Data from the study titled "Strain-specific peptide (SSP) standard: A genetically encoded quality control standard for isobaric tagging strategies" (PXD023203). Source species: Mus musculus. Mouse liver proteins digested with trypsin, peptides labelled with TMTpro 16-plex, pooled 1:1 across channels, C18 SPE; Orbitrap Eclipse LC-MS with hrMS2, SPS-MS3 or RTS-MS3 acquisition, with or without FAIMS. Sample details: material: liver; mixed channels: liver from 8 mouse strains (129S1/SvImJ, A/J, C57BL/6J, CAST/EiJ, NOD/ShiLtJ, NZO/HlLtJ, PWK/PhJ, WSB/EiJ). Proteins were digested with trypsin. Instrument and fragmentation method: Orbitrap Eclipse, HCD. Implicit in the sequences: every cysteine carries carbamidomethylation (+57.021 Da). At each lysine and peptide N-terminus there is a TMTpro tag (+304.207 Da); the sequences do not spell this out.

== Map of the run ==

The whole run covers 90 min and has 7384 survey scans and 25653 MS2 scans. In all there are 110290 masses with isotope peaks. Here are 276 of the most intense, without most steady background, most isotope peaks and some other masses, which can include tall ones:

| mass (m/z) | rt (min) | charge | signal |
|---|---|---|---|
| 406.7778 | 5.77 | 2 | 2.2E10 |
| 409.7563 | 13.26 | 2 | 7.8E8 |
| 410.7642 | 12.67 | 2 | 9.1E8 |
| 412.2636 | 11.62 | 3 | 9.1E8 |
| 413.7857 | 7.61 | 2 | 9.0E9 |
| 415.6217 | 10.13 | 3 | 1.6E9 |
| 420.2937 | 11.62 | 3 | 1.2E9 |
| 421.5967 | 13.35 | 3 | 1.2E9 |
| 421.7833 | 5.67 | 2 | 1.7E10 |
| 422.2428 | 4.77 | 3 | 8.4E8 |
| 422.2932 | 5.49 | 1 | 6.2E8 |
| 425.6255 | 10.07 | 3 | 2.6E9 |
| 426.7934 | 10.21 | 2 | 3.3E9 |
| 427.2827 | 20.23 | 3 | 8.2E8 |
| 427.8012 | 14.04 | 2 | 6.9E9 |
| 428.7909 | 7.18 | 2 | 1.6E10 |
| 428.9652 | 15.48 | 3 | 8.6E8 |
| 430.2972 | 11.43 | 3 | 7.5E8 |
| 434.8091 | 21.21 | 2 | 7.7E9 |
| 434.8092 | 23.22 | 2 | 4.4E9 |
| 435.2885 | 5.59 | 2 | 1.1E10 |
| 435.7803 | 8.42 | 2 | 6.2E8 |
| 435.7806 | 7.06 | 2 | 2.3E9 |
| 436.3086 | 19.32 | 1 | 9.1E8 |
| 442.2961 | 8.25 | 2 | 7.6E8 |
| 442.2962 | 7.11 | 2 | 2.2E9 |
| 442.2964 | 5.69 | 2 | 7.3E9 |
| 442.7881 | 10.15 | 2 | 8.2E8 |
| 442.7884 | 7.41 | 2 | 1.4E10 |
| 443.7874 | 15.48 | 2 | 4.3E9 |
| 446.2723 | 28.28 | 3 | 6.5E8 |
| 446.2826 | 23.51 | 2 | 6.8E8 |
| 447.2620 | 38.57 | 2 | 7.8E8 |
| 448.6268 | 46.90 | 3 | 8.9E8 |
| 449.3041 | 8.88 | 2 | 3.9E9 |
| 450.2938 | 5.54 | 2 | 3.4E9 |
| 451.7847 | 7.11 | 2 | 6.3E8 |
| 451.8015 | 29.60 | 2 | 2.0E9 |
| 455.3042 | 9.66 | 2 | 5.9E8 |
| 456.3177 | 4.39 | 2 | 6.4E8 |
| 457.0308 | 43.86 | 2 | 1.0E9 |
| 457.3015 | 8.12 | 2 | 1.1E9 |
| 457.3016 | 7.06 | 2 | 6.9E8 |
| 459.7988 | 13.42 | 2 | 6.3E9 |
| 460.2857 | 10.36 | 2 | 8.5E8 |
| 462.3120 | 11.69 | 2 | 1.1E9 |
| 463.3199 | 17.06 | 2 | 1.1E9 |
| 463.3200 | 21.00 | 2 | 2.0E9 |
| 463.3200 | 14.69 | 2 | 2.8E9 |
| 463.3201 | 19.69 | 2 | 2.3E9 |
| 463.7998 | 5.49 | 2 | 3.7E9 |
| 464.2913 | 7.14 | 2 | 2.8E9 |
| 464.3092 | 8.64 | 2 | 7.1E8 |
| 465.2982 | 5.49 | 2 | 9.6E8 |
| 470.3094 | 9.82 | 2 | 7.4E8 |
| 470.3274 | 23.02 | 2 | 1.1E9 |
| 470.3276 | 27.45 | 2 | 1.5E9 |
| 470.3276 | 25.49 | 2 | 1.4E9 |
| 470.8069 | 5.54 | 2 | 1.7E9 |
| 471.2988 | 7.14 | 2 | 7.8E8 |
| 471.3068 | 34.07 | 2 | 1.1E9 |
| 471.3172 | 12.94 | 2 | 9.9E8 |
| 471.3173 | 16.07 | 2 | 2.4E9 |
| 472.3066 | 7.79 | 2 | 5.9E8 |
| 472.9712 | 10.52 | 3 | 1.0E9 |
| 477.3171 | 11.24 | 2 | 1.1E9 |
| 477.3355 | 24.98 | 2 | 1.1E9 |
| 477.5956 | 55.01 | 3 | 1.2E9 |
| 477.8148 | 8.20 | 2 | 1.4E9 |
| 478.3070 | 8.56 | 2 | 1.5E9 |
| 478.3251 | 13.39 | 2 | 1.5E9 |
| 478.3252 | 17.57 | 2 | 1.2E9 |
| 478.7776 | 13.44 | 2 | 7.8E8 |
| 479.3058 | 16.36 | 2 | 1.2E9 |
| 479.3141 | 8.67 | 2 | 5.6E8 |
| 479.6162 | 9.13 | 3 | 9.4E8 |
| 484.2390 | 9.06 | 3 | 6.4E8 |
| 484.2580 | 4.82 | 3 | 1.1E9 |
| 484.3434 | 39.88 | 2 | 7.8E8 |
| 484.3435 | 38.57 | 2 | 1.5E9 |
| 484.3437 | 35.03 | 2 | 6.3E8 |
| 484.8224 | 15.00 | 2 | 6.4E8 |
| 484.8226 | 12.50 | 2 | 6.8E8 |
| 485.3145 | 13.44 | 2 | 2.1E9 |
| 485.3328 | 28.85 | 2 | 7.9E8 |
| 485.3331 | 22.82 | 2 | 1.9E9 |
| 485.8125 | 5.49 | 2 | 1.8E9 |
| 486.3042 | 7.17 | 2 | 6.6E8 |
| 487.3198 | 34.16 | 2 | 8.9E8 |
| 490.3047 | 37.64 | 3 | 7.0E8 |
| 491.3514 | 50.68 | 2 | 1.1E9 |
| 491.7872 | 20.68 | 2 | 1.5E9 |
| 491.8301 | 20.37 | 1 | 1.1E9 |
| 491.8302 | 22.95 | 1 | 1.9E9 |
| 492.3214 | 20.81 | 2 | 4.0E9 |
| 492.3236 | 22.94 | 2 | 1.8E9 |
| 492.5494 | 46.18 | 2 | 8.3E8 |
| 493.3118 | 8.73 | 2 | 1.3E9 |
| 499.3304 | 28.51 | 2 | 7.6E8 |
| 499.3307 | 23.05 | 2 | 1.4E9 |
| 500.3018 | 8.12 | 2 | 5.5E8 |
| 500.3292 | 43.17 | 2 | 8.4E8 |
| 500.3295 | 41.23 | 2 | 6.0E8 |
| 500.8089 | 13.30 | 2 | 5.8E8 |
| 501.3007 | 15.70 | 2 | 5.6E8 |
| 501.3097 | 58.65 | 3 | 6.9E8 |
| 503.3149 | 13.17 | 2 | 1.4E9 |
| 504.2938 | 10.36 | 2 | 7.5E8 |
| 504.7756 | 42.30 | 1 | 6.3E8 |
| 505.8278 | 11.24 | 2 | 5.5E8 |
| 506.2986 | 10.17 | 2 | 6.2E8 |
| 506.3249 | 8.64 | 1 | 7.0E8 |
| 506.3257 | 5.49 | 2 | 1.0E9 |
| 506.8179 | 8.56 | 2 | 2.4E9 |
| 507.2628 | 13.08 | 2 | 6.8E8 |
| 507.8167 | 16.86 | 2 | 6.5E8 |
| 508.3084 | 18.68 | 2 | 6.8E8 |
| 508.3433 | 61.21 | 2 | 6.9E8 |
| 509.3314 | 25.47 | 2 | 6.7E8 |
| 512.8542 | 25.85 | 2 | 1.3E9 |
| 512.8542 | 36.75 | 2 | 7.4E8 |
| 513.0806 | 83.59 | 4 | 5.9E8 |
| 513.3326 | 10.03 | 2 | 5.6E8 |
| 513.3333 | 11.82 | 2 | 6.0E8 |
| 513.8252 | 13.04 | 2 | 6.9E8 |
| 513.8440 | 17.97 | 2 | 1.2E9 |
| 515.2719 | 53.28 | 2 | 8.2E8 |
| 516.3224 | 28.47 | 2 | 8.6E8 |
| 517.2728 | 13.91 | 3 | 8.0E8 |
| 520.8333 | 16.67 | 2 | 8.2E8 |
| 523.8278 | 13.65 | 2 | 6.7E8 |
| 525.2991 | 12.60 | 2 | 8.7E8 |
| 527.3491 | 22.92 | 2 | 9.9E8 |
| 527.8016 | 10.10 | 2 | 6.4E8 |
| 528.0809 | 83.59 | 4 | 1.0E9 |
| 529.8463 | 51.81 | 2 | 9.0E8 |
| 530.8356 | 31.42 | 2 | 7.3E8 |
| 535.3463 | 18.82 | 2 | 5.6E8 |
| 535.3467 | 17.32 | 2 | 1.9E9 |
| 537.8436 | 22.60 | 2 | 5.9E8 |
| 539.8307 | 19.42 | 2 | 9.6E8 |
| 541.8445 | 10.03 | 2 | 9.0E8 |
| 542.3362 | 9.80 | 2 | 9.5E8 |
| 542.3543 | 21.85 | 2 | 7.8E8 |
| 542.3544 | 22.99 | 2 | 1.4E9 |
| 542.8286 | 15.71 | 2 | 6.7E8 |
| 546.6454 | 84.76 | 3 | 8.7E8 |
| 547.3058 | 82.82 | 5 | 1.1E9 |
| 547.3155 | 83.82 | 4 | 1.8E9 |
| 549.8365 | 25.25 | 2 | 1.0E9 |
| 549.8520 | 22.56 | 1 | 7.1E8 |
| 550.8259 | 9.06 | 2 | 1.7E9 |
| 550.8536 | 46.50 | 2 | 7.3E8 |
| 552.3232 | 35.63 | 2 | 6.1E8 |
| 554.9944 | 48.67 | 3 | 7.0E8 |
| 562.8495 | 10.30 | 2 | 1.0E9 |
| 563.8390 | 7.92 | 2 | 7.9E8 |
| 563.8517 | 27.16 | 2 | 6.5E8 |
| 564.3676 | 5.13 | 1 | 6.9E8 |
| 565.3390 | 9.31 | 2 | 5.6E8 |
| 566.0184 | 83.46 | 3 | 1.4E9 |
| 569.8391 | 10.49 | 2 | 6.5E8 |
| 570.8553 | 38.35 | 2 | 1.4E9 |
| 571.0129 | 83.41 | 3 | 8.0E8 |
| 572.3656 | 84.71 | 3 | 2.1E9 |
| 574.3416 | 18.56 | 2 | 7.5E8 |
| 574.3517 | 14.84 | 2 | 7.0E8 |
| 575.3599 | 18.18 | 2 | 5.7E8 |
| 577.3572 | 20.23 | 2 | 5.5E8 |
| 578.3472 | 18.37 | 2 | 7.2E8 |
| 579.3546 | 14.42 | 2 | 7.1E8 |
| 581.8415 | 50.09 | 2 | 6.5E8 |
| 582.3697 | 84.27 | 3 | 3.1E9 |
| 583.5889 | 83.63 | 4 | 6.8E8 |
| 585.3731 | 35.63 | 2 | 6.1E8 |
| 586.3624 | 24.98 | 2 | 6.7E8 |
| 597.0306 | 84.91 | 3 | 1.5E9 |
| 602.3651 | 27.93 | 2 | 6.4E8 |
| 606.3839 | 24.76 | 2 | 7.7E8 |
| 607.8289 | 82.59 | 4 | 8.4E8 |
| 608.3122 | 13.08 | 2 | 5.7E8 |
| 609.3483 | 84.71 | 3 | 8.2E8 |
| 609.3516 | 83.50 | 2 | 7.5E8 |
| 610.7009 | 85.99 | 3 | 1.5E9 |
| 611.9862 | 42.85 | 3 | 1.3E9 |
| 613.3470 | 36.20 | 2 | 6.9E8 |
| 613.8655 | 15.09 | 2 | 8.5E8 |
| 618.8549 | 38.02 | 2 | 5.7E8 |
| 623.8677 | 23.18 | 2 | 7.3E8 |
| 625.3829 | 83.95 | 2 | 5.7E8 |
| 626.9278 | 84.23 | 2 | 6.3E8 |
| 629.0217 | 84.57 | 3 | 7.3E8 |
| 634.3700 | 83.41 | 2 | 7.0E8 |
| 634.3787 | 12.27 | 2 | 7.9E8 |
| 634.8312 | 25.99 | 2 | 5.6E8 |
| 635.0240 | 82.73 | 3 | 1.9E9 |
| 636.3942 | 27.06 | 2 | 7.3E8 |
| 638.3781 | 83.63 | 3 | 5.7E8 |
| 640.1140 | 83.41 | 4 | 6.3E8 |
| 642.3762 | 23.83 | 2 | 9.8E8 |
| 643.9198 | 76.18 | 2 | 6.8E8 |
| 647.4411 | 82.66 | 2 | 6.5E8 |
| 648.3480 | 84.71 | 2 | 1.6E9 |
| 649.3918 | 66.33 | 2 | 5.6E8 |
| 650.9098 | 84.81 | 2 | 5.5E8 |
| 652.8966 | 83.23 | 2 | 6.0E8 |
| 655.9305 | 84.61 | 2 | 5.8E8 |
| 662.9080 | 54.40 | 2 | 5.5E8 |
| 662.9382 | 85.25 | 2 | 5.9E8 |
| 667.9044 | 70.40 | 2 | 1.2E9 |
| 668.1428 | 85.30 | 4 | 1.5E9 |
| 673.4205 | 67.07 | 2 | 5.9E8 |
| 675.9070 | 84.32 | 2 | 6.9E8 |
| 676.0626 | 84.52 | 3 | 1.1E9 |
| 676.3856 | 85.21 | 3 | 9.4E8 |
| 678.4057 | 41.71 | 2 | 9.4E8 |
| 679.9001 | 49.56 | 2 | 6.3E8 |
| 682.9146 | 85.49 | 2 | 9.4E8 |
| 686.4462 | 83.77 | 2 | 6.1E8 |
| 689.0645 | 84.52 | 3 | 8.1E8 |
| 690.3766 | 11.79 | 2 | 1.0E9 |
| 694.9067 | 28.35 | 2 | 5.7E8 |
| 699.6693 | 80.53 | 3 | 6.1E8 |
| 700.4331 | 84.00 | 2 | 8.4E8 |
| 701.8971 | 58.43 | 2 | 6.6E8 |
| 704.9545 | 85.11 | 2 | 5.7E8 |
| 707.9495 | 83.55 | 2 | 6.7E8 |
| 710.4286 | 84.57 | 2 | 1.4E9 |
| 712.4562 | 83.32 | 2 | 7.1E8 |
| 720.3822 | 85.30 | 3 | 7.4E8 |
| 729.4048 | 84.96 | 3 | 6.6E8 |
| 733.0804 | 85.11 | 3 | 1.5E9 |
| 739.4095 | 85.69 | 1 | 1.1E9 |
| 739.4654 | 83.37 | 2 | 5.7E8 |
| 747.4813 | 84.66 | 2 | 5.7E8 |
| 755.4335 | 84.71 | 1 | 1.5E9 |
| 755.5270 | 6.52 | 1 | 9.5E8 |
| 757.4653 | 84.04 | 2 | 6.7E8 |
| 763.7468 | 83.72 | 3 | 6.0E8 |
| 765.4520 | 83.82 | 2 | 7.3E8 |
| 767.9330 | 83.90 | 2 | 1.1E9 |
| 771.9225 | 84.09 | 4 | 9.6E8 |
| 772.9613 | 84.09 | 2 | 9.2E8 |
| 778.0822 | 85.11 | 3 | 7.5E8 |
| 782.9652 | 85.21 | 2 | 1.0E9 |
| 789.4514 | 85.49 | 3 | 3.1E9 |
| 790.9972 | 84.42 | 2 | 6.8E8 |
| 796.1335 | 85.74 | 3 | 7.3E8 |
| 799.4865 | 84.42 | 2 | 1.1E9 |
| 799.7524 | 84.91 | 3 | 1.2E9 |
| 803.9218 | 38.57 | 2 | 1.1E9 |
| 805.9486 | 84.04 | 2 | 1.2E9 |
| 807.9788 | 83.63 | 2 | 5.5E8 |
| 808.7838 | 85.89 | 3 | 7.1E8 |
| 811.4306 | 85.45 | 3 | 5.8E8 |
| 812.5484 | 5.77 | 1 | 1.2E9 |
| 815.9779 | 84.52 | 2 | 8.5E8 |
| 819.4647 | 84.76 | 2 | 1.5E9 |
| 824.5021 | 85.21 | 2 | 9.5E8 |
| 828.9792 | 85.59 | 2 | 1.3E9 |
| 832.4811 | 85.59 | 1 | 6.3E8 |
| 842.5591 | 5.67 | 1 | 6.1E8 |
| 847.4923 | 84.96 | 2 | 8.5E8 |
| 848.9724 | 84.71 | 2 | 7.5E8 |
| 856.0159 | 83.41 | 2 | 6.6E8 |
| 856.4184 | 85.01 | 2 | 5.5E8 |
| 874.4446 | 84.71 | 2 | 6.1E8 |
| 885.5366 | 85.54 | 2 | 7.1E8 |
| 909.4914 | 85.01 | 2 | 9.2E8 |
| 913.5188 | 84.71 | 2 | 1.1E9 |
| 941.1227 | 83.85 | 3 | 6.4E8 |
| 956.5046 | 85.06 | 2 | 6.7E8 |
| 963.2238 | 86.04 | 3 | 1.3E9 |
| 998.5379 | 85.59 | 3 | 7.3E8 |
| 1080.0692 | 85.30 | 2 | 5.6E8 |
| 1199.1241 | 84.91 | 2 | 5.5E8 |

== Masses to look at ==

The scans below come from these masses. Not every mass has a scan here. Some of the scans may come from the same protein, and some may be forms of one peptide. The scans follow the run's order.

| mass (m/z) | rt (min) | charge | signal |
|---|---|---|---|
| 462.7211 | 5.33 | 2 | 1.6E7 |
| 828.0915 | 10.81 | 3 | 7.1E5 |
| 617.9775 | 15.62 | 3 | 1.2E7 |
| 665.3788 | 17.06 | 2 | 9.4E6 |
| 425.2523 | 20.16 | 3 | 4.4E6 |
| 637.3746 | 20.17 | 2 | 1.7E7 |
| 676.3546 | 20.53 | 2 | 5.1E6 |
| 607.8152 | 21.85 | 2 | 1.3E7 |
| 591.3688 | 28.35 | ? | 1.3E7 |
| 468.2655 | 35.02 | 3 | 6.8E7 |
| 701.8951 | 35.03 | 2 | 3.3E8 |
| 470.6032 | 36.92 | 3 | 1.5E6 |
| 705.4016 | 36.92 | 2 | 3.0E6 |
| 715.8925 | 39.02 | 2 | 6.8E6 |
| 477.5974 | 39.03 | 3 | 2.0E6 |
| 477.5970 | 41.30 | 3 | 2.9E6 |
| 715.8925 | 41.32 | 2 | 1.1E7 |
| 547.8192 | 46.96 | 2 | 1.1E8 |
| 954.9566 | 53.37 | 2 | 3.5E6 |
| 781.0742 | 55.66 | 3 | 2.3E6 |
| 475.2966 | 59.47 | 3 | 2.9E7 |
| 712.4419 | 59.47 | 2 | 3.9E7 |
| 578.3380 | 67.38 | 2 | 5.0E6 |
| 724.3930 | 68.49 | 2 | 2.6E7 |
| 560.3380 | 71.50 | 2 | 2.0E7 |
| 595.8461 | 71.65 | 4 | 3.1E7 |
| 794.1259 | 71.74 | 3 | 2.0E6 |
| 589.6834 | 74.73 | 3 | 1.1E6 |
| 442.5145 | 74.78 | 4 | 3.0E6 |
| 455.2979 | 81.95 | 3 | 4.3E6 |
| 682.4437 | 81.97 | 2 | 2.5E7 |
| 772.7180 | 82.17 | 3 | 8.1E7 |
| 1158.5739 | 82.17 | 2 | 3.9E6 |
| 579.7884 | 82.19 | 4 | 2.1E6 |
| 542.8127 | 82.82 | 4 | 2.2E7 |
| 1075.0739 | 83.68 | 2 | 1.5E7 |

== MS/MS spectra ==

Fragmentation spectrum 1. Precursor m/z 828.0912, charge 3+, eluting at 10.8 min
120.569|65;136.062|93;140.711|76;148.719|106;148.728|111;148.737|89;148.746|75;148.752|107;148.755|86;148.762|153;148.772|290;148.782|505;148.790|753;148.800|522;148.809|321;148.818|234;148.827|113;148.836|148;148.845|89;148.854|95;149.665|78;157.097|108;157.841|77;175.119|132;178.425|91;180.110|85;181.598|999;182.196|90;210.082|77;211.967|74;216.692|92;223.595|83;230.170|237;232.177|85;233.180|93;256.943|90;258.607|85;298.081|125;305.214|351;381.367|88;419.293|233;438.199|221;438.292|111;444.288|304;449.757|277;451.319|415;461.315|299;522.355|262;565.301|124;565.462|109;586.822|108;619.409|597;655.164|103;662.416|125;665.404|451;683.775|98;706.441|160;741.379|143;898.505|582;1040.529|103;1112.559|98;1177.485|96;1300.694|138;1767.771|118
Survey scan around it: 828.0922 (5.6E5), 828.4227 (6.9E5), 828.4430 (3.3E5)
Potential peptides:
1. RPPQDGSSAQNCSSSPAK (0.90)
Peaks accounted for:
- 305.214: cleaved tag
- 438.199: int PPQD
- 449.757: b5^2
- 451.319: y1
- 461.315: b1
- 522.355: y2
- 565.301: b8^2
- 619.409: y3
- 706.441: y4
- 898.505: b5
- 1040.529: y7
- 1112.559: b8-NH3

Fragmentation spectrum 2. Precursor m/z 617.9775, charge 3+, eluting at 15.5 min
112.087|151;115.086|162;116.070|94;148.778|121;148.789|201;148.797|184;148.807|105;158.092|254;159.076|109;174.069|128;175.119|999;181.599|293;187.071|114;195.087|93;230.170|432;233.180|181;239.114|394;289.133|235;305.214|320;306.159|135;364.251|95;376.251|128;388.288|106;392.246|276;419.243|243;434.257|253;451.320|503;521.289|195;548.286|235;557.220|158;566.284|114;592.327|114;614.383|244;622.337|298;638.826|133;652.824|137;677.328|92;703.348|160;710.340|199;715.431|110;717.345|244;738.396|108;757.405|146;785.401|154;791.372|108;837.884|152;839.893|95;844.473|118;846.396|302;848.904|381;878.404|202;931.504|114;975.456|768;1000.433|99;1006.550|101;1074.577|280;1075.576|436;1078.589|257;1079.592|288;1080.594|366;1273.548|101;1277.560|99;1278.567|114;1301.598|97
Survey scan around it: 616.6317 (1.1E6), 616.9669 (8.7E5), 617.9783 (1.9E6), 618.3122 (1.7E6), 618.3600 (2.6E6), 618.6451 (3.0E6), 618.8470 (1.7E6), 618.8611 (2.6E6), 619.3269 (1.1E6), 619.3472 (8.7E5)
Potential peptides:
1. ETGERPSNEEIMR (0.99)
Peaks accounted for:
- 112.087: imm(R-NH3)
- 158.092: y1-NH3
- 175.119: y1
- 289.133: y2-NH3
- 305.214: cleaved tag
- 306.159: y2
- 419.243: y3
- 434.257: b1
- 548.286: y4
- 557.220: int PSNEE
- 566.284: y9^2
- 592.327: b3
- 652.824: b9^2
- 677.328: y5
- 717.345: b10^2
- 791.372: y6
- 878.404: y7
- 975.456: y8

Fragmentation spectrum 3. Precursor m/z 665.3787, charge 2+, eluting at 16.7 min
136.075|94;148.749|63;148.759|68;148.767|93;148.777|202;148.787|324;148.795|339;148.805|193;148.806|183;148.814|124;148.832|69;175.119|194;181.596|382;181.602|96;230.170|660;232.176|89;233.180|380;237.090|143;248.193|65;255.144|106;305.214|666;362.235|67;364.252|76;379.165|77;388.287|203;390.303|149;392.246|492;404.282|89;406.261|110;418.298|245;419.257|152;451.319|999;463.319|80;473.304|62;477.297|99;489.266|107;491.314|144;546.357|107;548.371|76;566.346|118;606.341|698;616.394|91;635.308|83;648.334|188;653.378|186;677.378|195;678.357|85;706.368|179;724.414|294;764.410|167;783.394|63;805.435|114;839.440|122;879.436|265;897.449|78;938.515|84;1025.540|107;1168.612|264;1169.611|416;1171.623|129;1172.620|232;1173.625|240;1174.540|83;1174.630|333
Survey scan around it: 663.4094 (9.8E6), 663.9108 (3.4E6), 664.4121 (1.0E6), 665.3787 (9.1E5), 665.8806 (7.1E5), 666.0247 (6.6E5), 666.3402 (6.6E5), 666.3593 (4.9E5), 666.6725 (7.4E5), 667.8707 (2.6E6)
Potential peptides:
1. SVDASDK (0.99)
Peaks accounted for:
- 305.214: cleaved tag
- 364.252: a1
- 392.246: b1
- 451.319: y1
- 463.319: a2
- 473.304: b2-H2O
- 491.314: b2
- 566.346: y2
- 606.341: b3
- 653.378: y3
- 677.378: b4
- 724.414: y4
- 764.410: b5
- 839.440: y5
- 879.436: b6
- 938.515: y6

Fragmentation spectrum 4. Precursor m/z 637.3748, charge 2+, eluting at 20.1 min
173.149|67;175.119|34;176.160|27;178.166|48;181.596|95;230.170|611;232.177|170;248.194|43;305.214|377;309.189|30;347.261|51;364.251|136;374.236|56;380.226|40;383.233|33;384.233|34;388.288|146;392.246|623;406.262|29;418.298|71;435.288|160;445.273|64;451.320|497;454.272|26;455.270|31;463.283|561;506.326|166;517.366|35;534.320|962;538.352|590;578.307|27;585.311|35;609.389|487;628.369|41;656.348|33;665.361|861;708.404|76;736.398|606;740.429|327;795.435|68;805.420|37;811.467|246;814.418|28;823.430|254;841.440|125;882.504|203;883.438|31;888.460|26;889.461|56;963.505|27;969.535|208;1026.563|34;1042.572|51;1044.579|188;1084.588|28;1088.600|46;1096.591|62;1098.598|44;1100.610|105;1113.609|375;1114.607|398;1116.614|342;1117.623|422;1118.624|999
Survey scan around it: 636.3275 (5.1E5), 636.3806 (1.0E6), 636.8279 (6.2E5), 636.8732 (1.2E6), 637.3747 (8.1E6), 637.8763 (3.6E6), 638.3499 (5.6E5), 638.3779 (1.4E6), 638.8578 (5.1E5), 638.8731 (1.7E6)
Potential peptides:
1. SAAMASK (0.99)
Peaks accounted for:
- 305.214: cleaved tag
- 364.251: a1
- 392.246: b1
- 435.288: a2
- 445.273: b2-H2O
- 451.320: y1
- 463.283: b2
- 506.326: a3
- 534.320: b3
- 538.352: y2
- 609.389: y3
- 628.369: p-H2O^2
- 665.361: b4
- 708.404: a5
- 736.398: b5
- 740.429: y4
- 795.435: a6
- 805.420: b6-H2O
- 811.467: y5
- 823.430: b6
- 882.504: y6

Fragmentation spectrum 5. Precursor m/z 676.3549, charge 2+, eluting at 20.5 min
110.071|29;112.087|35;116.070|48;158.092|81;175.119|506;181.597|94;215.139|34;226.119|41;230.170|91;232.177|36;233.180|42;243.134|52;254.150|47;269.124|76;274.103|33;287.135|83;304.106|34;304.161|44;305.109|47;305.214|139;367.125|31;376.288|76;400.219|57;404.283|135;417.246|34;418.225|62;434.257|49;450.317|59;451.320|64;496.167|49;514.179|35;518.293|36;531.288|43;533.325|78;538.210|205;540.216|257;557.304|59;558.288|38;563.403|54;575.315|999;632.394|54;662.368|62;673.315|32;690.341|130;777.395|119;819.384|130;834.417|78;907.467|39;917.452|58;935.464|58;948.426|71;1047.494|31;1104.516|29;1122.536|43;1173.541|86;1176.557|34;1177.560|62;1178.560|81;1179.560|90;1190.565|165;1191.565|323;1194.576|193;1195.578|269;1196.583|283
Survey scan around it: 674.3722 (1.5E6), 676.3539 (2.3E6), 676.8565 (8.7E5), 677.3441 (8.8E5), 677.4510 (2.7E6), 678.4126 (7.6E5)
Potential peptides:
1. VEEDGTLER (0.99)
Peaks accounted for:
- 112.087: imm(R-NH3)
- 158.092: y1-NH3
- 175.119: y1
- 215.139: int TL
- 243.134: int LE
- 274.103: int DGT
- 287.135: y2-NH3
- 304.161: y2
- 305.214: cleaved tag
- 376.288: a1
- 400.219: y3-NH3
- 404.283: b1
- 417.246: y3
- 518.293: y4
- 533.325: b2
- 557.304: y5-H2O
- 558.288: y5-NH3
- 575.315: y5
- 662.368: b3
- 673.315: y6-NH3
- 690.341: y6
- 777.395: b4
- 819.384: y7
- 834.417: b5
- 907.467: a6
- 917.452: b6-H2O
- 935.464: b6
- 948.426: y8

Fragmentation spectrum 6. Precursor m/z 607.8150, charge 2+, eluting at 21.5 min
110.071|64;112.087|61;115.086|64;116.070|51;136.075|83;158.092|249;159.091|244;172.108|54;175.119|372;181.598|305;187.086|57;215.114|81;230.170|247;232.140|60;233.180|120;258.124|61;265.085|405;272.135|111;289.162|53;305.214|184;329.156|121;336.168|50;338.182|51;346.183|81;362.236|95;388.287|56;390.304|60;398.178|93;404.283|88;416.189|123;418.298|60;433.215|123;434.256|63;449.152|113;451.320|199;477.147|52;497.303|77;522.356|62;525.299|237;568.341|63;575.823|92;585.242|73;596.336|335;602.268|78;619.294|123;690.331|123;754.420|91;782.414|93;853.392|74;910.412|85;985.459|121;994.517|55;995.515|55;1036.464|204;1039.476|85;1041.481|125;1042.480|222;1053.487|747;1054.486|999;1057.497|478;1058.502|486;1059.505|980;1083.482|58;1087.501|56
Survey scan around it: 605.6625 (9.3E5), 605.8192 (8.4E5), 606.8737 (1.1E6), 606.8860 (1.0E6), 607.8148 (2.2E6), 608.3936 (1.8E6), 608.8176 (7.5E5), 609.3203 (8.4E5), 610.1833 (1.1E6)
Potential peptides:
1. GYAWSGGGR (0.99)
Peaks accounted for:
- 112.087: imm(R-NH3)
- 136.075: imm(Y)
- 158.092: y1-NH3
- 159.091: imm(W)
- 175.119: y1
- 215.114: y2-NH3
- 232.140: y2
- 272.135: y3-NH3
- 289.162: y3
- 305.214: cleaved tag
- 329.156: y4-NH3
- 346.183: y4
- 362.236: b1
- 416.189: y5-NH3
- 433.215: y5
- 497.303: a2
- 525.299: b2
- 568.341: a3
- 596.336: b3
- 602.268: y6-NH3
- 619.294: y6
- 690.331: y7
- 754.420: a4
- 782.414: b4
- 853.392: y8

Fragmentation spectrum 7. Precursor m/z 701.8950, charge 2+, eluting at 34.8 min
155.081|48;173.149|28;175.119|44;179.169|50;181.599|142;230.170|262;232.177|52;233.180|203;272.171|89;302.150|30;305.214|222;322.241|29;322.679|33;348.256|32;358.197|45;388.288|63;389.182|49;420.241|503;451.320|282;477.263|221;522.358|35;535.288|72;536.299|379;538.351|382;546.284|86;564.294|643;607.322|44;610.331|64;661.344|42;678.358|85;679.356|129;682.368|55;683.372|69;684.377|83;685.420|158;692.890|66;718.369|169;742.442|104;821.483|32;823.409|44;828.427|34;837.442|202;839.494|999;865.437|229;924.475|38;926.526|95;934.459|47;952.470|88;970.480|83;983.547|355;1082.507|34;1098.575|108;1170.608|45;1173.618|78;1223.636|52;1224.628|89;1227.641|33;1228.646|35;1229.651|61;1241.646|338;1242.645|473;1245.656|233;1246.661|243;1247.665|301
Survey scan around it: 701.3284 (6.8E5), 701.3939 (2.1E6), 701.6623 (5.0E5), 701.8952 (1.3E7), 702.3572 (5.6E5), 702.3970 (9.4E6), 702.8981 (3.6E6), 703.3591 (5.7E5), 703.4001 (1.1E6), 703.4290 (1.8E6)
Potential peptides:
1. DGSPGFSK (0.99)
Peaks accounted for:
- 155.081: int PG
- 302.150: int PGF
- 305.214: cleaved tag
- 389.182: int SPGF
- 420.241: b1
- 451.320: y1
- 477.263: b2
- 536.299: a3
- 538.351: y2
- 546.284: b3-H2O
- 564.294: b3
- 661.344: b4
- 685.420: y3
- 692.890: p-H2O^2
- 718.369: b5
- 742.442: y4
- 821.483: y5-H2O
- 837.442: a6
- 839.494: y5
- 865.437: b6
- 924.475: a7
- 926.526: y6
- 934.459: b7-H2O
- 952.470: b7
- 983.547: y7

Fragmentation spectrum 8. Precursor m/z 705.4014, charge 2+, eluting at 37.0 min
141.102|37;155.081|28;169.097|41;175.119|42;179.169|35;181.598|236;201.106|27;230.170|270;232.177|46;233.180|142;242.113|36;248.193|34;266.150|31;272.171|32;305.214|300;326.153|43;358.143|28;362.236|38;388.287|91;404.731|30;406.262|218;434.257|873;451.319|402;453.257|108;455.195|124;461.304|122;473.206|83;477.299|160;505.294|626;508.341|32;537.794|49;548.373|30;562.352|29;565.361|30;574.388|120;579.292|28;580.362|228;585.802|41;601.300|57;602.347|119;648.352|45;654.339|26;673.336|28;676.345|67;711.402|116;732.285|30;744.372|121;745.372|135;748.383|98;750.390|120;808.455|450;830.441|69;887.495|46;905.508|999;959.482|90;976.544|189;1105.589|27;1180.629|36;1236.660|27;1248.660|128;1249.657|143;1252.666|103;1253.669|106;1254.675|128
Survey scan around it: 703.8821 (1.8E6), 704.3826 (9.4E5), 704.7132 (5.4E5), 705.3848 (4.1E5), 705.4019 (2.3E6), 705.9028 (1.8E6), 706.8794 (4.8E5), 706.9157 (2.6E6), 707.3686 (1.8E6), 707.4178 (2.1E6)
Potential peptides:
1. EAPPMEK (0.99)
Peaks accounted for:
- 141.102: int AP-CO
- 169.097: int AP
- 266.150: int APP
- 305.214: cleaved tag
- 326.153: int PPM
- 358.143: int PME
- 404.731: y4^2
- 406.262: a1
- 434.257: b1
- 451.319: y1
- 453.257: y5^2
- 455.195: int PPME
- 477.299: a2
- 505.294: b2
- 562.352: y2-H2O
- 580.362: y2
- 602.347: b3
- 711.402: y3
- 808.455: y4
- 830.441: b5
- 887.495: y5-H2O
- 905.508: y5
- 959.482: b6
- 976.544: y6

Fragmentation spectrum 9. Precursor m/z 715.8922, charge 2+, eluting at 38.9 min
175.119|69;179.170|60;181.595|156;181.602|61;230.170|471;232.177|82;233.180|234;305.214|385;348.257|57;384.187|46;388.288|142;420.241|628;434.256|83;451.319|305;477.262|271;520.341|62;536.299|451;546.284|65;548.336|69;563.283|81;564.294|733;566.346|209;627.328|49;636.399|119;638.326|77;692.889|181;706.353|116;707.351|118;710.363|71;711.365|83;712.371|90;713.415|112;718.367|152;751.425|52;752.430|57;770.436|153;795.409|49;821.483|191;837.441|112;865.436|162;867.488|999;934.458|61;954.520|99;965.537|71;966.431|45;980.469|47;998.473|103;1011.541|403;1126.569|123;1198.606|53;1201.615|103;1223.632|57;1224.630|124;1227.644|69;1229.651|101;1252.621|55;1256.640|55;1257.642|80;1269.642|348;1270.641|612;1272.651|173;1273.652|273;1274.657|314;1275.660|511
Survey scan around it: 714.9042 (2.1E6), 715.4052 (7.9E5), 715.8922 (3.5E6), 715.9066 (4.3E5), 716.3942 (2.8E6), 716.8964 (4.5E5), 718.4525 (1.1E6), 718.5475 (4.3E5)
Against scan 7, the neutral mass is about 27.99 Da heavier. The peaks in common include scan 7's b1, b2, b3, b5, b6 and y1. Shifted by that mass: scan 7's b7 to 980.469, y2 to 566.346, y3 to 713.415, y4 to 770.436, y5 to 867.488.
Potential peptides:
1. DGSPGFS[+27.9949]K (0.90)
Peaks accounted for:
- 305.214: cleaved tag
- 420.241: b1
- 451.319: y1
- 477.262: b2
- 536.299: a3
- 546.284: b3-H2O
- 548.336: y2-H2O
- 564.294: b3
- 566.346: y2
- 713.415: y3
- 718.367: b5
- 752.430: y4-H2O
- 770.436: y4
- 837.441: a6
- 865.436: b6
- 867.488: y5
- 954.520: y6
- 980.469: b7
- 1011.541: y7

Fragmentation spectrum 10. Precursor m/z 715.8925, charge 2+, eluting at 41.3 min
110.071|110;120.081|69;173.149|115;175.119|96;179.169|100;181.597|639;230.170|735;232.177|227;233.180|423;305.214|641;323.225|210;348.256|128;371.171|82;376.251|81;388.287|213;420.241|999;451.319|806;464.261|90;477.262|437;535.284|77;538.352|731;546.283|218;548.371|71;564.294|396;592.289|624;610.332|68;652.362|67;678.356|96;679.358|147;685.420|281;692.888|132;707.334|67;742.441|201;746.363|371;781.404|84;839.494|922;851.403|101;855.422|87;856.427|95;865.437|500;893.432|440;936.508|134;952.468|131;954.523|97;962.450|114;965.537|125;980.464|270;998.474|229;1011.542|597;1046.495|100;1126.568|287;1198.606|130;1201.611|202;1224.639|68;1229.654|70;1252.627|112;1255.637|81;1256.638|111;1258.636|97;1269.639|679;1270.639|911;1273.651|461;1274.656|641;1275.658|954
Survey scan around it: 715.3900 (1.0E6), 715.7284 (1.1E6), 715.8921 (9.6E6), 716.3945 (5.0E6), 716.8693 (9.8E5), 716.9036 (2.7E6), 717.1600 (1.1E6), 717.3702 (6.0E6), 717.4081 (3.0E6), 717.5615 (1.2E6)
Same precursor as scan 9, but 2 min later. A modification may sit on another residue here, which would move the fragments between the two sites. Recurring here: that scan's b1, b2, b7, y1, y6 and y7.
Potential peptides:
1. DGS[+27.9949]PGFSK (0.90)
Peaks accounted for:
- 120.081: imm(F)
- 305.214: cleaved tag
- 420.241: b1
- 451.319: y1
- 477.262: b2
- 538.352: y2
- 564.294: a3
- 592.289: b3
- 685.420: y3
- 742.441: y4
- 746.363: b5
- 839.494: y5
- 865.437: a6
- 893.432: b6
- 936.508: y6-H2O
- 952.468: a7
- 954.523: y6
- 962.450: b7-H2O
- 980.464: b7
- 1011.542: y7

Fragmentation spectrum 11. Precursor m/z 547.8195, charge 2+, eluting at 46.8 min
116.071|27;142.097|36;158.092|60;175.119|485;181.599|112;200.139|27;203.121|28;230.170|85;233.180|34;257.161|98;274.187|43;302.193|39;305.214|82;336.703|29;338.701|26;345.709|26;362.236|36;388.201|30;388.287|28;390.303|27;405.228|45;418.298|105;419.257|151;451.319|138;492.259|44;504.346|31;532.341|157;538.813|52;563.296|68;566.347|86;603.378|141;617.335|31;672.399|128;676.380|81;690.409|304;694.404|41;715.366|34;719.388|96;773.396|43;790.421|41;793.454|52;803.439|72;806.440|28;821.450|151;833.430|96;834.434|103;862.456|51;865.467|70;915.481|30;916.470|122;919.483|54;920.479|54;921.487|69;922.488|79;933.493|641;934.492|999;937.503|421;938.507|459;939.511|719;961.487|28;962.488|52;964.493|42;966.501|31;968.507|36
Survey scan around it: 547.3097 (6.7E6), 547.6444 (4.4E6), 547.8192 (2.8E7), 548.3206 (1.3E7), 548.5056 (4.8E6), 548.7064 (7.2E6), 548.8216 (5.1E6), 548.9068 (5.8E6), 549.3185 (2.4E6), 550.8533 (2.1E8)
Potential peptides:
1. NIASMVR (0.99)
Peaks accounted for:
- 158.092: y1-NH3
- 175.119: y1
- 257.161: y2-NH3
- 274.187: y2
- 305.214: cleaved tag
- 388.201: y3-NH3
- 405.228: y3
- 419.257: b1
- 492.259: y4
- 504.346: a2
- 532.341: b2
- 538.813: p-H2O^2
- 563.296: y5
- 603.378: b3
- 672.399: b4-H2O
- 676.380: y6
- 690.409: b4
- 793.454: a5
- 803.439: b5-H2O
- 821.450: b5

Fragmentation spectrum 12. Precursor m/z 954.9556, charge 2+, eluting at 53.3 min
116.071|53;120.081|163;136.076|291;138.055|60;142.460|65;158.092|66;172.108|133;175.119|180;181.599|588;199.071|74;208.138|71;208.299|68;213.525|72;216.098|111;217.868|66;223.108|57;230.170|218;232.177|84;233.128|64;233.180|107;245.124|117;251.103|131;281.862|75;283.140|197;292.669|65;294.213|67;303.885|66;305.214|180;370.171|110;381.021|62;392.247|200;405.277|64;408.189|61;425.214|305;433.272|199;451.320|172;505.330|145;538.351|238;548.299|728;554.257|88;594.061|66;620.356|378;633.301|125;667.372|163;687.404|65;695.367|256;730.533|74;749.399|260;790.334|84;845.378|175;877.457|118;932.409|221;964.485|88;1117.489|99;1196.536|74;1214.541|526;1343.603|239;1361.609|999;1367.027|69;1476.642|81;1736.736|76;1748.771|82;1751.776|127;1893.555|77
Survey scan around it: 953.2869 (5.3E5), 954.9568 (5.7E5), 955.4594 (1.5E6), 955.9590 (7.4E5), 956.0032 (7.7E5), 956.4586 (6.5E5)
Potential peptides:
1. QDFPGQSSGFEYSR (0.99)
Peaks accounted for:
- 120.081: imm(F)
- 136.076: imm(Y)
- 158.092: y1-NH3
- 175.119: y1
- 216.098: int QS
- 223.108: int YS-CO
- 245.124: y2-NH3
- 251.103: int YS
- 283.140: int PGQ
- 305.214: cleaved tag
- 370.171: int PGQS
- 405.277: a1
- 408.189: y3-NH3
- 425.214: y3
- 433.272: b1
- 548.299: b2
- 554.257: y4
- 667.372: a3
- 695.367: b3
- 845.378: y7
- 932.409: y8
- 1117.489: y10
- 1196.536: y11-H2O
- 1214.541: y11
- 1343.603: y12-H2O
- 1361.609: y12
- 1476.642: y13

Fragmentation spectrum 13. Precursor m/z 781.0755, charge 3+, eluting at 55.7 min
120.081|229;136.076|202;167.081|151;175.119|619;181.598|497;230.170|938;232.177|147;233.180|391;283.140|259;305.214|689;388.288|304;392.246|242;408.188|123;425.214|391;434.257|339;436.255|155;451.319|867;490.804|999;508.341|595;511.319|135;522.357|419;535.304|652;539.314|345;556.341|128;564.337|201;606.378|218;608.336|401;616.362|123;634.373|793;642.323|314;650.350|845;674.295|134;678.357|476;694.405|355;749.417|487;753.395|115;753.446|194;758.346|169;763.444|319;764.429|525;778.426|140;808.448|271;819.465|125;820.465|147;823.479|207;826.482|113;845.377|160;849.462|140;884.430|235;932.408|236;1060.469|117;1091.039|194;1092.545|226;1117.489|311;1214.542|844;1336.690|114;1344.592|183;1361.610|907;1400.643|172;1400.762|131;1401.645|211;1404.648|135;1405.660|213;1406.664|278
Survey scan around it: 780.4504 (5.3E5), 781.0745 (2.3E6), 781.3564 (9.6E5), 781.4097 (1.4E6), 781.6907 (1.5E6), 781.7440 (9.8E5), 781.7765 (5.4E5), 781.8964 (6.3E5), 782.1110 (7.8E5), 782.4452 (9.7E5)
Against scan 12, the neutral mass is about 432.31 Da heavier. Shared peaks include scan 12's y1, y3, y7, y8, y10, y11 and y12.
Potential peptides:
1. KQDFPGQSSGFEYSR (0.99)
Peaks accounted for:
- 120.081: imm(F)
- 136.076: imm(Y)
- 175.119: y1
- 283.140: int PGQ
- 305.214: cleaved tag
- 408.188: y3-NH3
- 425.214: y3
- 490.804: b3^2
- 564.337: b4^2
- 758.346: y6
- 845.377: y7
- 932.408: y8
- 1060.469: y9
- 1117.489: y10
- 1214.542: y11
- 1344.592: y12-NH3
- 1361.610: y12

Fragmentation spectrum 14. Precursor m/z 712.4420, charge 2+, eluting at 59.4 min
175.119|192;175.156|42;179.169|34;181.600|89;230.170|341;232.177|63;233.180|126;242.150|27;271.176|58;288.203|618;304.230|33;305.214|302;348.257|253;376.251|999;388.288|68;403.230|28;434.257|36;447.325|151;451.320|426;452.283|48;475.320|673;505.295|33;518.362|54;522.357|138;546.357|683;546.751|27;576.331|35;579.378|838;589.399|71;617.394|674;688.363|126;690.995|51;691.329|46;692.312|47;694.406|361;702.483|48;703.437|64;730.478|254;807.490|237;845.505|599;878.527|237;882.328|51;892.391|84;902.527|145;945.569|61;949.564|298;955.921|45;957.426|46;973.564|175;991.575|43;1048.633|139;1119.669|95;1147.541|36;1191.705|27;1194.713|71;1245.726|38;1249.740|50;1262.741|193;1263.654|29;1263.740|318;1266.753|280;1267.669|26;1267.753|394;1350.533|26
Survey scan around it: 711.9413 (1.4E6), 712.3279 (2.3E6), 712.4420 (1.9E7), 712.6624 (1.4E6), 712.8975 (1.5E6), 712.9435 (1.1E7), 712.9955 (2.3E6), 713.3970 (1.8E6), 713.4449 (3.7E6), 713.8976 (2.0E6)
Potential peptides:
1. AVAALDGAK (0.99)
Peaks accounted for:
- 242.150: int VAA
- 305.214: cleaved tag
- 348.257: a1
- 376.251: b1
- 447.325: a2
- 451.320: y1
- 475.320: b2
- 518.362: a3
- 522.357: y2
- 546.357: b3
- 579.378: y3
- 589.399: a4
- 617.394: b4
- 694.406: y4
- 702.483: a5
- 703.437: p-H2O^2
- 730.478: b5
- 807.490: y5
- 845.505: b6
- 878.527: y6
- 902.527: b7
- 945.569: a8
- 949.564: y7
- 973.564: b8
- 1048.633: y8

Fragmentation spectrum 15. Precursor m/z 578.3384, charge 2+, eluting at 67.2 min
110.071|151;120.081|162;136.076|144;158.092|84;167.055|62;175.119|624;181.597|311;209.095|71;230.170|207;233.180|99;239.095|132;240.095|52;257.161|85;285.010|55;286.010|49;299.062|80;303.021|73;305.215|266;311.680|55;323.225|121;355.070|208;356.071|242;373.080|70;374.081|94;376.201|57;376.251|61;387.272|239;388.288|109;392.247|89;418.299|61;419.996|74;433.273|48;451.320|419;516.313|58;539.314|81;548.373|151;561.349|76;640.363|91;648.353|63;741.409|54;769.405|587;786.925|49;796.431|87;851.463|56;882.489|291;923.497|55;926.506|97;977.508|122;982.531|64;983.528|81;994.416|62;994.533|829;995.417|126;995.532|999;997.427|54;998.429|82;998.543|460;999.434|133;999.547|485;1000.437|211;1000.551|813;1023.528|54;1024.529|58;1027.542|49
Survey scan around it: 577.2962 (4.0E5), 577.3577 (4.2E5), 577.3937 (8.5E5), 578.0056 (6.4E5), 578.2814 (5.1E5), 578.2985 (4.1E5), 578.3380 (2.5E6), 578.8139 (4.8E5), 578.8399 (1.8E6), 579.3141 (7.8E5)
Potential peptides:
1. SFTELVR (0.99)
Peaks accounted for:
- 120.081: imm(F)
- 158.092: y1-NH3
- 175.119: y1
- 257.161: y2-NH3
- 305.215: cleaved tag
- 387.272: y3
- 392.247: b1
- 516.313: y4
- 539.314: b2
- 640.363: b3
- 741.409: a4
- 769.405: b4
- 882.489: b5

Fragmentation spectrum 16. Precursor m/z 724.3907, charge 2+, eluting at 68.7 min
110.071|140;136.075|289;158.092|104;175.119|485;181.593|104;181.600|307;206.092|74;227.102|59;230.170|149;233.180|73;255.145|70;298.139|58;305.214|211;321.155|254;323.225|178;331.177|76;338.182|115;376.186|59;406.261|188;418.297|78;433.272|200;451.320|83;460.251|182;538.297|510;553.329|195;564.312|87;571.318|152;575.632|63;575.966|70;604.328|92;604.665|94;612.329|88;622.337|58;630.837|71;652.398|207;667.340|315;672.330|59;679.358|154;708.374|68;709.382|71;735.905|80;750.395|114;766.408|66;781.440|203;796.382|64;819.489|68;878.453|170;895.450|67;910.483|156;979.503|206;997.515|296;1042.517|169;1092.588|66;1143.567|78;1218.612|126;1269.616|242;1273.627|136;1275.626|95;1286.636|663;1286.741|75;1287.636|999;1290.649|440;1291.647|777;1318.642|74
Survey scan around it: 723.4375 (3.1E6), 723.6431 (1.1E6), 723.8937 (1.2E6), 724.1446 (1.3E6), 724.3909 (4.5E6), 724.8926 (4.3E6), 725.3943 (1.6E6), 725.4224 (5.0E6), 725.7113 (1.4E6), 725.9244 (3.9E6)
Potential peptides:
1. TFVEESIYR (0.99)
Peaks accounted for:
- 136.075: imm(Y)
- 158.092: y1-NH3
- 175.119: y1
- 305.214: cleaved tag
- 321.155: y2-NH3
- 338.182: y2
- 376.186: int FVE
- 406.261: b1
- 538.297: y4
- 553.329: b2
- 652.398: b3
- 667.340: y5
- 781.440: b4
- 796.382: y6
- 895.450: y7
- 910.483: b5
- 979.503: b6-H2O
- 997.515: b6
- 1042.517: y8
- 1092.588: b7-H2O

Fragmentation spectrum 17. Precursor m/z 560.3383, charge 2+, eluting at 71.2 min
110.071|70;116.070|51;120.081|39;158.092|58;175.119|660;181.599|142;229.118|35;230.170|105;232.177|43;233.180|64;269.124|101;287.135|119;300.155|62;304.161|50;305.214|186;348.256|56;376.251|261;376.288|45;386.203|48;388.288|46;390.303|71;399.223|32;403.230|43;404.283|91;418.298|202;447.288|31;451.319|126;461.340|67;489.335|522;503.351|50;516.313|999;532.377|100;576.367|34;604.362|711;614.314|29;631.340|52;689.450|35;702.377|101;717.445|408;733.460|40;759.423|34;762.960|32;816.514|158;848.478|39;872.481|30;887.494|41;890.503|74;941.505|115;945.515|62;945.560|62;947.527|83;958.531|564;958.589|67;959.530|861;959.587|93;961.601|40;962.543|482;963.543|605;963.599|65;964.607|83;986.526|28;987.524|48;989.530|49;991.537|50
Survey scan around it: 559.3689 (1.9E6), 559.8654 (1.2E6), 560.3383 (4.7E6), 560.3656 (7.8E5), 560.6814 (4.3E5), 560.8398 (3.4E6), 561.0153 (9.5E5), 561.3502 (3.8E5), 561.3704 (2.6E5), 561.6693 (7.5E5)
Potential peptides:
1. LADLVER (0.99)
Peaks accounted for:
- 158.092: y1-NH3
- 175.119: y1
- 229.118: int DL
- 287.135: y2-NH3
- 300.155: int ADL
- 304.161: y2
- 305.214: cleaved tag
- 386.203: y3-NH3
- 390.303: a1
- 399.223: int ADLV
- 403.230: y3
- 418.298: b1
- 461.340: a2
- 489.335: b2
- 516.313: y4
- 576.367: a3
- 604.362: b3
- 614.314: y5-NH3
- 631.340: y5
- 689.450: a4
- 702.377: y6
- 717.445: b4
- 816.514: b5
- 945.560: b6

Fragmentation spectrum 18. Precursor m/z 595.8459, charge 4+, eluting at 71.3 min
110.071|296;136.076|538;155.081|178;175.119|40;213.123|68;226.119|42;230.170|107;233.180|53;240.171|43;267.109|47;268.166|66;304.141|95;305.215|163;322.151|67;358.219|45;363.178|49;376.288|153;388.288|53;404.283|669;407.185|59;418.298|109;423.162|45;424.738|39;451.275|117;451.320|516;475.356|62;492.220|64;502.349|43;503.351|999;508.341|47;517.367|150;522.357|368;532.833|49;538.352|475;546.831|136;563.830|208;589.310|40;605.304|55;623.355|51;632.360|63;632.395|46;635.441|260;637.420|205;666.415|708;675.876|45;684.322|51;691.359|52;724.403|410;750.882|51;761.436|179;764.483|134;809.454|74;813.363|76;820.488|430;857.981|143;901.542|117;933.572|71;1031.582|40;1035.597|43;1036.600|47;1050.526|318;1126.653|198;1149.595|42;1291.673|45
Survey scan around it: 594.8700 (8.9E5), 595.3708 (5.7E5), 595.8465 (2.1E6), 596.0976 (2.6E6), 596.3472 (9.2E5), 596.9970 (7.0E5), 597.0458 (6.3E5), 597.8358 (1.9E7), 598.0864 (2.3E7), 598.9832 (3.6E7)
Potential peptides:
1. VVYPGLPSHPQHELAK (0.99)
Peaks accounted for:
- 110.071: imm(H)
- 136.076: imm(Y)
- 155.081: int PG
- 226.119: int PQ
- 267.109: int HE
- 268.166: int PGL
- 304.141: int PSH-H2O
- 305.215: cleaved tag
- 322.151: int PSH
- 363.178: int HPQ
- 376.288: a1
- 404.283: b1
- 451.275: y5^2
- 451.320: y1
- 475.356: a2
- 492.220: int PQHE
- 503.351: b2
- 522.357: y2
- 563.830: y7^2
- 589.310: int PGLPSH
- 605.304: int PQHEL
- 623.355: y8-H2O^2
- 632.360: y8^2
- 635.441: y3
- 666.415: b3
- 675.876: y9^2
- 684.322: int PSHPQH
- 724.403: y10^2
- 764.483: y4
- 809.454: y12^2
- 820.488: b5
- 857.981: y13^2
- 901.542: y5
- 933.572: b6
- 1126.653: y7

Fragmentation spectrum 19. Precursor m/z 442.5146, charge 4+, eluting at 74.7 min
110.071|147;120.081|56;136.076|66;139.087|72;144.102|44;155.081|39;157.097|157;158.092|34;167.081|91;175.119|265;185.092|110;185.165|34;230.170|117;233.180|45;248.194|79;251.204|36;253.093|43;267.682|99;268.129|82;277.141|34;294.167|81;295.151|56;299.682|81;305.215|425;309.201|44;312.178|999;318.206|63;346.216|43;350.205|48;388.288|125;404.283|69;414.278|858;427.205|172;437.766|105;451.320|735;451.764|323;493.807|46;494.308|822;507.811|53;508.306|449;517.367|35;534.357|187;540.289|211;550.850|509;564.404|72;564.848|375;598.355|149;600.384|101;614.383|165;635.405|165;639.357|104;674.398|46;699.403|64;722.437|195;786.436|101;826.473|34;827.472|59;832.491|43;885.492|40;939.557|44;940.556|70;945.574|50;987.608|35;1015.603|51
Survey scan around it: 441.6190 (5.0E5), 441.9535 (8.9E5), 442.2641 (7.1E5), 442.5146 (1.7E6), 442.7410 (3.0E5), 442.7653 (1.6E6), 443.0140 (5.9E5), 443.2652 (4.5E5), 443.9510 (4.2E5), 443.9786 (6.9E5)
Potential peptides:
1. MVRPGGLLVIDHR (0.99)
Peaks accounted for:
- 110.071: imm(H)
- 158.092: y1-NH3
- 175.119: y1
- 294.167: y2-H2O
- 295.151: y2-NH3
- 305.215: cleaved tag
- 312.178: y2
- 346.216: b3^2
- 427.205: y3
- 451.764: b6^2
- 508.306: b7^2
- 540.289: y4
- 564.848: b8^2
- 614.383: b9^2
- 639.357: y5
- 674.398: b3-NH3
- 885.492: b6-NH3
- 987.608: a7
- 1015.603: b7

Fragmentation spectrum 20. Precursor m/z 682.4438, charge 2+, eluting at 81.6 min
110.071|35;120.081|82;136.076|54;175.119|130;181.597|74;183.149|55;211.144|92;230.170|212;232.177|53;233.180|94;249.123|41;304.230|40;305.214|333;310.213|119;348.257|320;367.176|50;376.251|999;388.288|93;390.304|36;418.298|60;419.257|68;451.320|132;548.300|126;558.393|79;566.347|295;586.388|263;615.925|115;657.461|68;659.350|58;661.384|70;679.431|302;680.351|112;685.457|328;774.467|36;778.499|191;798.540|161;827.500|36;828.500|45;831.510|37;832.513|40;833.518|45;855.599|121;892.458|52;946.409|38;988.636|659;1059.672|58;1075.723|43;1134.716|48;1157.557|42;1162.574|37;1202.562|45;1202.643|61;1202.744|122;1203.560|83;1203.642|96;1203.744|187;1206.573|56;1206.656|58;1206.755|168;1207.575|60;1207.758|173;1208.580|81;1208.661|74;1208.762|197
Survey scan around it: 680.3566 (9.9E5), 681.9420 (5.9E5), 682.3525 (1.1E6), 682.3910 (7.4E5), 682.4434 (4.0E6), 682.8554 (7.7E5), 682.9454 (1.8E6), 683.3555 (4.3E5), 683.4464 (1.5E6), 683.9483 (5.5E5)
Potential peptides:
1. APLVLKD (0.95)
Peaks accounted for:
- 183.149: int PL-CO
- 211.144: int PL
- 305.214: cleaved tag
- 310.213: int PLV
- 348.257: a1
- 376.251: b1
- 558.393: a3
- 566.347: y2
- 586.388: b3
- 615.925: b6^2
- 657.461: a4
- 679.431: y3
- 685.457: b4
- 778.499: y4
- 798.540: b5
- 855.599: int PLVLK
- 988.636: y6

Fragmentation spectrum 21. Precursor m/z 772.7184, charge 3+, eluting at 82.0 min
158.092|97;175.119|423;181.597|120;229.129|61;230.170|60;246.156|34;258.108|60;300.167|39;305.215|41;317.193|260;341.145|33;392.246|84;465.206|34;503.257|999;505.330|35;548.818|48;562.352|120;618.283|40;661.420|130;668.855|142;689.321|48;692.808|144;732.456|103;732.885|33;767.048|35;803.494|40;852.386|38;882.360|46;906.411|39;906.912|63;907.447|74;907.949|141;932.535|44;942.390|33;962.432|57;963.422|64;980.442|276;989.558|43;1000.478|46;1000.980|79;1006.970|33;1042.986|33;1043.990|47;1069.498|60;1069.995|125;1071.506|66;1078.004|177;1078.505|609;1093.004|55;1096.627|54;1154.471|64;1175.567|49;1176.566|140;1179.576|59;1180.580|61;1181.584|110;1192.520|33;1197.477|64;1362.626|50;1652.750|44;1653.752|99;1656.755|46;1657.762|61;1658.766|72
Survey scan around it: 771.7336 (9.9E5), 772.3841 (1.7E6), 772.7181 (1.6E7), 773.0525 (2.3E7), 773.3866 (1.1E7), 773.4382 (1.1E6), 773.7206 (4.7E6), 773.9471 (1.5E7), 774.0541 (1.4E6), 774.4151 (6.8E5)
Potential peptides:
1. SLGVAAEGLPDQYADGEAAR and a sodium ion in place of a proton (+21.982 Da), position not fixed by the fragments (0.90)
Peaks accounted for:
- 158.092: y1-NH3
- 175.119: y1
- 229.129: y2-NH3
- 246.156: y2
- 258.108: int AEG
- 300.167: y3-NH3
- 305.215: cleaved tag
- 317.193: y3
- 392.246: b1
- 503.257: y5
- 505.330: b2
- 562.352: b3
- 618.283: y6
- 661.420: b4
- 689.321: y7
- 692.808: y13^2
- 732.456: b5
- 767.048: p-NH3^3
- 803.494: b6
- 852.386: y8
- 906.411: y18^2
- 906.912: y18^2 iso1
- 932.535: b7
- 962.432: y9-H2O
- 963.422: y9-NH3
- 980.442: y9
- 989.558: b8
- 1197.477: y11-NH3

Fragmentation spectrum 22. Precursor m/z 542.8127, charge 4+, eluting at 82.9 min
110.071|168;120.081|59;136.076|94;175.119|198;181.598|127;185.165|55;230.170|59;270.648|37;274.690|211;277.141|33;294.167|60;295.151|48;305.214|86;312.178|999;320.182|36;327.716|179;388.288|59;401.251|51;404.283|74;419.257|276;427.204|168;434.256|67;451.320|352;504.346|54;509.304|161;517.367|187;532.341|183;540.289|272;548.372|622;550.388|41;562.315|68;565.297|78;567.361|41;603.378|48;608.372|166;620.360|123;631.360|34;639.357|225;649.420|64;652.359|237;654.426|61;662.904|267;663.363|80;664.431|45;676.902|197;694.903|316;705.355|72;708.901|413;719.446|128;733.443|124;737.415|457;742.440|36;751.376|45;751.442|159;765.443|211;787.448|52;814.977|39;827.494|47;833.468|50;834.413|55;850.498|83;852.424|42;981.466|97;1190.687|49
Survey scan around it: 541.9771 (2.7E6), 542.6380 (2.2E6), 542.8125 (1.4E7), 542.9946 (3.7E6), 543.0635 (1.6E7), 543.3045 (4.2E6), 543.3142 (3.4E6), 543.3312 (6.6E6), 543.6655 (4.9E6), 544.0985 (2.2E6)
Against scan 19, the neutral mass is about 401.19 Da heavier. Recurring here: scan 19's y1, y2, y3, y4 and y5. Moved by the same mass, divided by the ion's charge: scan 19's b6^2 to 652.359 (b10^2 here), b7^2 to 708.901 (b11^2 here), b8^2 to 765.443 (b12^2 here), b9^2 to 814.977 (b13^2 here).
Potential peptides:
1. NIASM[+15.9949]VRPGGLLVIDHR (0.95)
Peaks accounted for:
- 110.071: imm(H)
- 175.119: y1
- 270.648: y4^2
- 294.167: y2-H2O
- 295.151: y2-NH3
- 305.214: cleaved tag
- 312.178: y2
- 320.182: y5^2
- 419.257: b1
- 427.204: y3
- 504.346: a2
- 532.341: b2
- 540.289: y4
- 603.378: b3
- 639.357: y5
- 652.359: b10^2
- 708.901: b11^2
- 765.443: b12^2
- 814.977: b13^2

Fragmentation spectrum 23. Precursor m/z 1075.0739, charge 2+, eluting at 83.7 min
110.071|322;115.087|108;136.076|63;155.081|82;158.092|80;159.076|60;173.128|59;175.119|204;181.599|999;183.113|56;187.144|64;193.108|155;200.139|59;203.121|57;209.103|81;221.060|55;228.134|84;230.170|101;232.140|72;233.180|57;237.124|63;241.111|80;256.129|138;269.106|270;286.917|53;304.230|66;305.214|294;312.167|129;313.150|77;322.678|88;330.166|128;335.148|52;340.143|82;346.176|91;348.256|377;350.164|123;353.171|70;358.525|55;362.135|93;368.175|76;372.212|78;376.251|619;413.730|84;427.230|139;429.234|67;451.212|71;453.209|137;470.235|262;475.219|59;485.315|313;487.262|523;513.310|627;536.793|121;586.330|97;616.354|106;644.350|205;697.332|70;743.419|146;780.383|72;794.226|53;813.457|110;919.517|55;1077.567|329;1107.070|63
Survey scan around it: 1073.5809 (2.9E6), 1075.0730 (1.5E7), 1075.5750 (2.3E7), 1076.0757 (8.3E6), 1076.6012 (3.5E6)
Potential peptides:
1. AHMVTLDYTVQVPGTGR (0.99)
Peaks accounted for:
- 110.071: imm(H)
- 136.076: imm(Y)
- 155.081: int PG
- 158.092: y1-NH3
- 159.076: int GT
- 175.119: y1
- 200.139: int VQ-CO
- 228.134: int VQ
- 232.140: y2
- 241.111: int HM-CO
- 256.129: int PGT
- 269.106: int HM
- 305.214: cleaved tag
- 313.150: int PGTG
- 330.166: int TLD
- 348.256: a1
- 368.175: int HMV
- 376.251: b1
- 429.234: int VTLD
- 470.235: y5-NH3
- 485.315: a2
- 487.262: y5
- 513.310: b2
- 586.330: y6
- 616.354: a3
- 644.350: b3
- 743.419: b4
- 813.457: y8
- 1077.567: y10

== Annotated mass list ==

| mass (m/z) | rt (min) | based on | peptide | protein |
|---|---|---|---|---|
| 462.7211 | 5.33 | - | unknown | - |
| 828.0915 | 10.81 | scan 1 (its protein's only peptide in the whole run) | RPPQDGSSAQNCSSSPAK | Slc6a12 (rests on one peptide) |
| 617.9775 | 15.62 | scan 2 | ETGERPSNEEIMR | Letm1 |
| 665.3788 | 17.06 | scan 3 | SVDASDK | Gnmt |
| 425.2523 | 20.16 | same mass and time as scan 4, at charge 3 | SAAMASK | Ugt3a2 |
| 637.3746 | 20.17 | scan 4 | SAAMASK | Ugt3a2 |
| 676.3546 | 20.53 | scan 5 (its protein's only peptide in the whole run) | VEEDGTLER | Slc6a13 (rests on one peptide) |
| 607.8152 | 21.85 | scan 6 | GYAWSGGGR | Suox |
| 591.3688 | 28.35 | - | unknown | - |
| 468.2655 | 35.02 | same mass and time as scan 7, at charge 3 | DGSPGFSK | Gnmt |
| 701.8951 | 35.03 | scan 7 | DGSPGFSK | Gnmt |
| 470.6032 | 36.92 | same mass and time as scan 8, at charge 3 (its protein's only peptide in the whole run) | EAPPMEK | Rps15 (rests on one peptide) |
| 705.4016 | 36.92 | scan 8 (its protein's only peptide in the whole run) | EAPPMEK | Rps15 (rests on one peptide) |
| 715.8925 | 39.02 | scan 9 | DGSPGFS[+27.9949]K | Gnmt |
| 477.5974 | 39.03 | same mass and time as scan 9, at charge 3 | DGSPGFS[+27.9949]K | Gnmt |
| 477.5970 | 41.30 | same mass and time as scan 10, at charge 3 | DGS[+27.9949]PGFSK | Gnmt |
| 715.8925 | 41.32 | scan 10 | DGS[+27.9949]PGFSK | Gnmt |
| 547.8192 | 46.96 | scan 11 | NIASMVR | Gnmt |
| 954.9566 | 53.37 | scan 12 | QDFPGQSSGFEYSR | Cth |
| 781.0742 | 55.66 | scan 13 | KQDFPGQSSGFEYSR | Cth |
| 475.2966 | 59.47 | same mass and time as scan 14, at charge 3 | AVAALDGAK | Cth |
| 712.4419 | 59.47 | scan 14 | AVAALDGAK | Cth |
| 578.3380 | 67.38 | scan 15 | SFTELVR | Gnmt |
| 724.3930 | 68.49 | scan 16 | TFVEESIYR | Aldh1b1 |
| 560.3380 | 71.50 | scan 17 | LADLVER | Aldh1b1 (or a close relative) |
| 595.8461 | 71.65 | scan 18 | VVYPGLPSHPQHELAK | Cth |
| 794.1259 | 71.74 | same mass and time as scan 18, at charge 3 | VVYPGLPSHPQHELAK | Cth |
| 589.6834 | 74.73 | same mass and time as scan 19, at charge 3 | MVRPGGLLVIDHR | Gnmt |
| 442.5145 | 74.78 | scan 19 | MVRPGGLLVIDHR | Gnmt |
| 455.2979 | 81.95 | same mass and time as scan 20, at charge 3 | APLVLKD | Park7 |
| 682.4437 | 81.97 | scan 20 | APLVLKD | Park7 |
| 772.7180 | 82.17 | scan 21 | SLGVAAEGLPDQYADGEAAR with a sodium ion in place of a proton (+21.982 Da) (unlocalised) | Gnmt |
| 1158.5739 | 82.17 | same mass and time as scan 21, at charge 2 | SLGVAAEGLPDQYADGEAAR with a sodium ion in place of a proton (+21.982 Da); the site is not settled | Gnmt |
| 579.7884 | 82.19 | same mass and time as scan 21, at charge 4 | SLGVAAEGLPDQYADGEAAR with a sodium ion in place of a proton (+21.982 Da) (unlocalised) | Gnmt |
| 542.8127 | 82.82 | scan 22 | NIASM[+15.9949]VRPGGLLVIDHR | Gnmt |
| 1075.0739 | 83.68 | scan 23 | AHMVTLDYTVQVPGTGR | Gnmt |

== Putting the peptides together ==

- Scans 3, 7, 9, 10, 11, 15, 19, 21, 22 and 23: 8 peptides of Glycine N-methyltransferase (Gnmt, Q9QXF8). These scans cover residues 10-29, 84-90, 160-176, 214-238 and 250-256 of its 293 residues.
- Scans 12, 13, 14 and 18: 4 peptides of Cystathionine gamma-lyase (Cth, Q8VCN5). These scans cover residues 47-61, 73-81 and 288-303 of its 398 residues.
- Scans 16 and 17: 2 peptides of Aldehyde dehydrogenase X, mitochondrial (Aldh1b1, Q9CZS1). These scans cover residues 110-116 and 327-335 of its 519 residues. 1 of the peptides could also come from a close relative.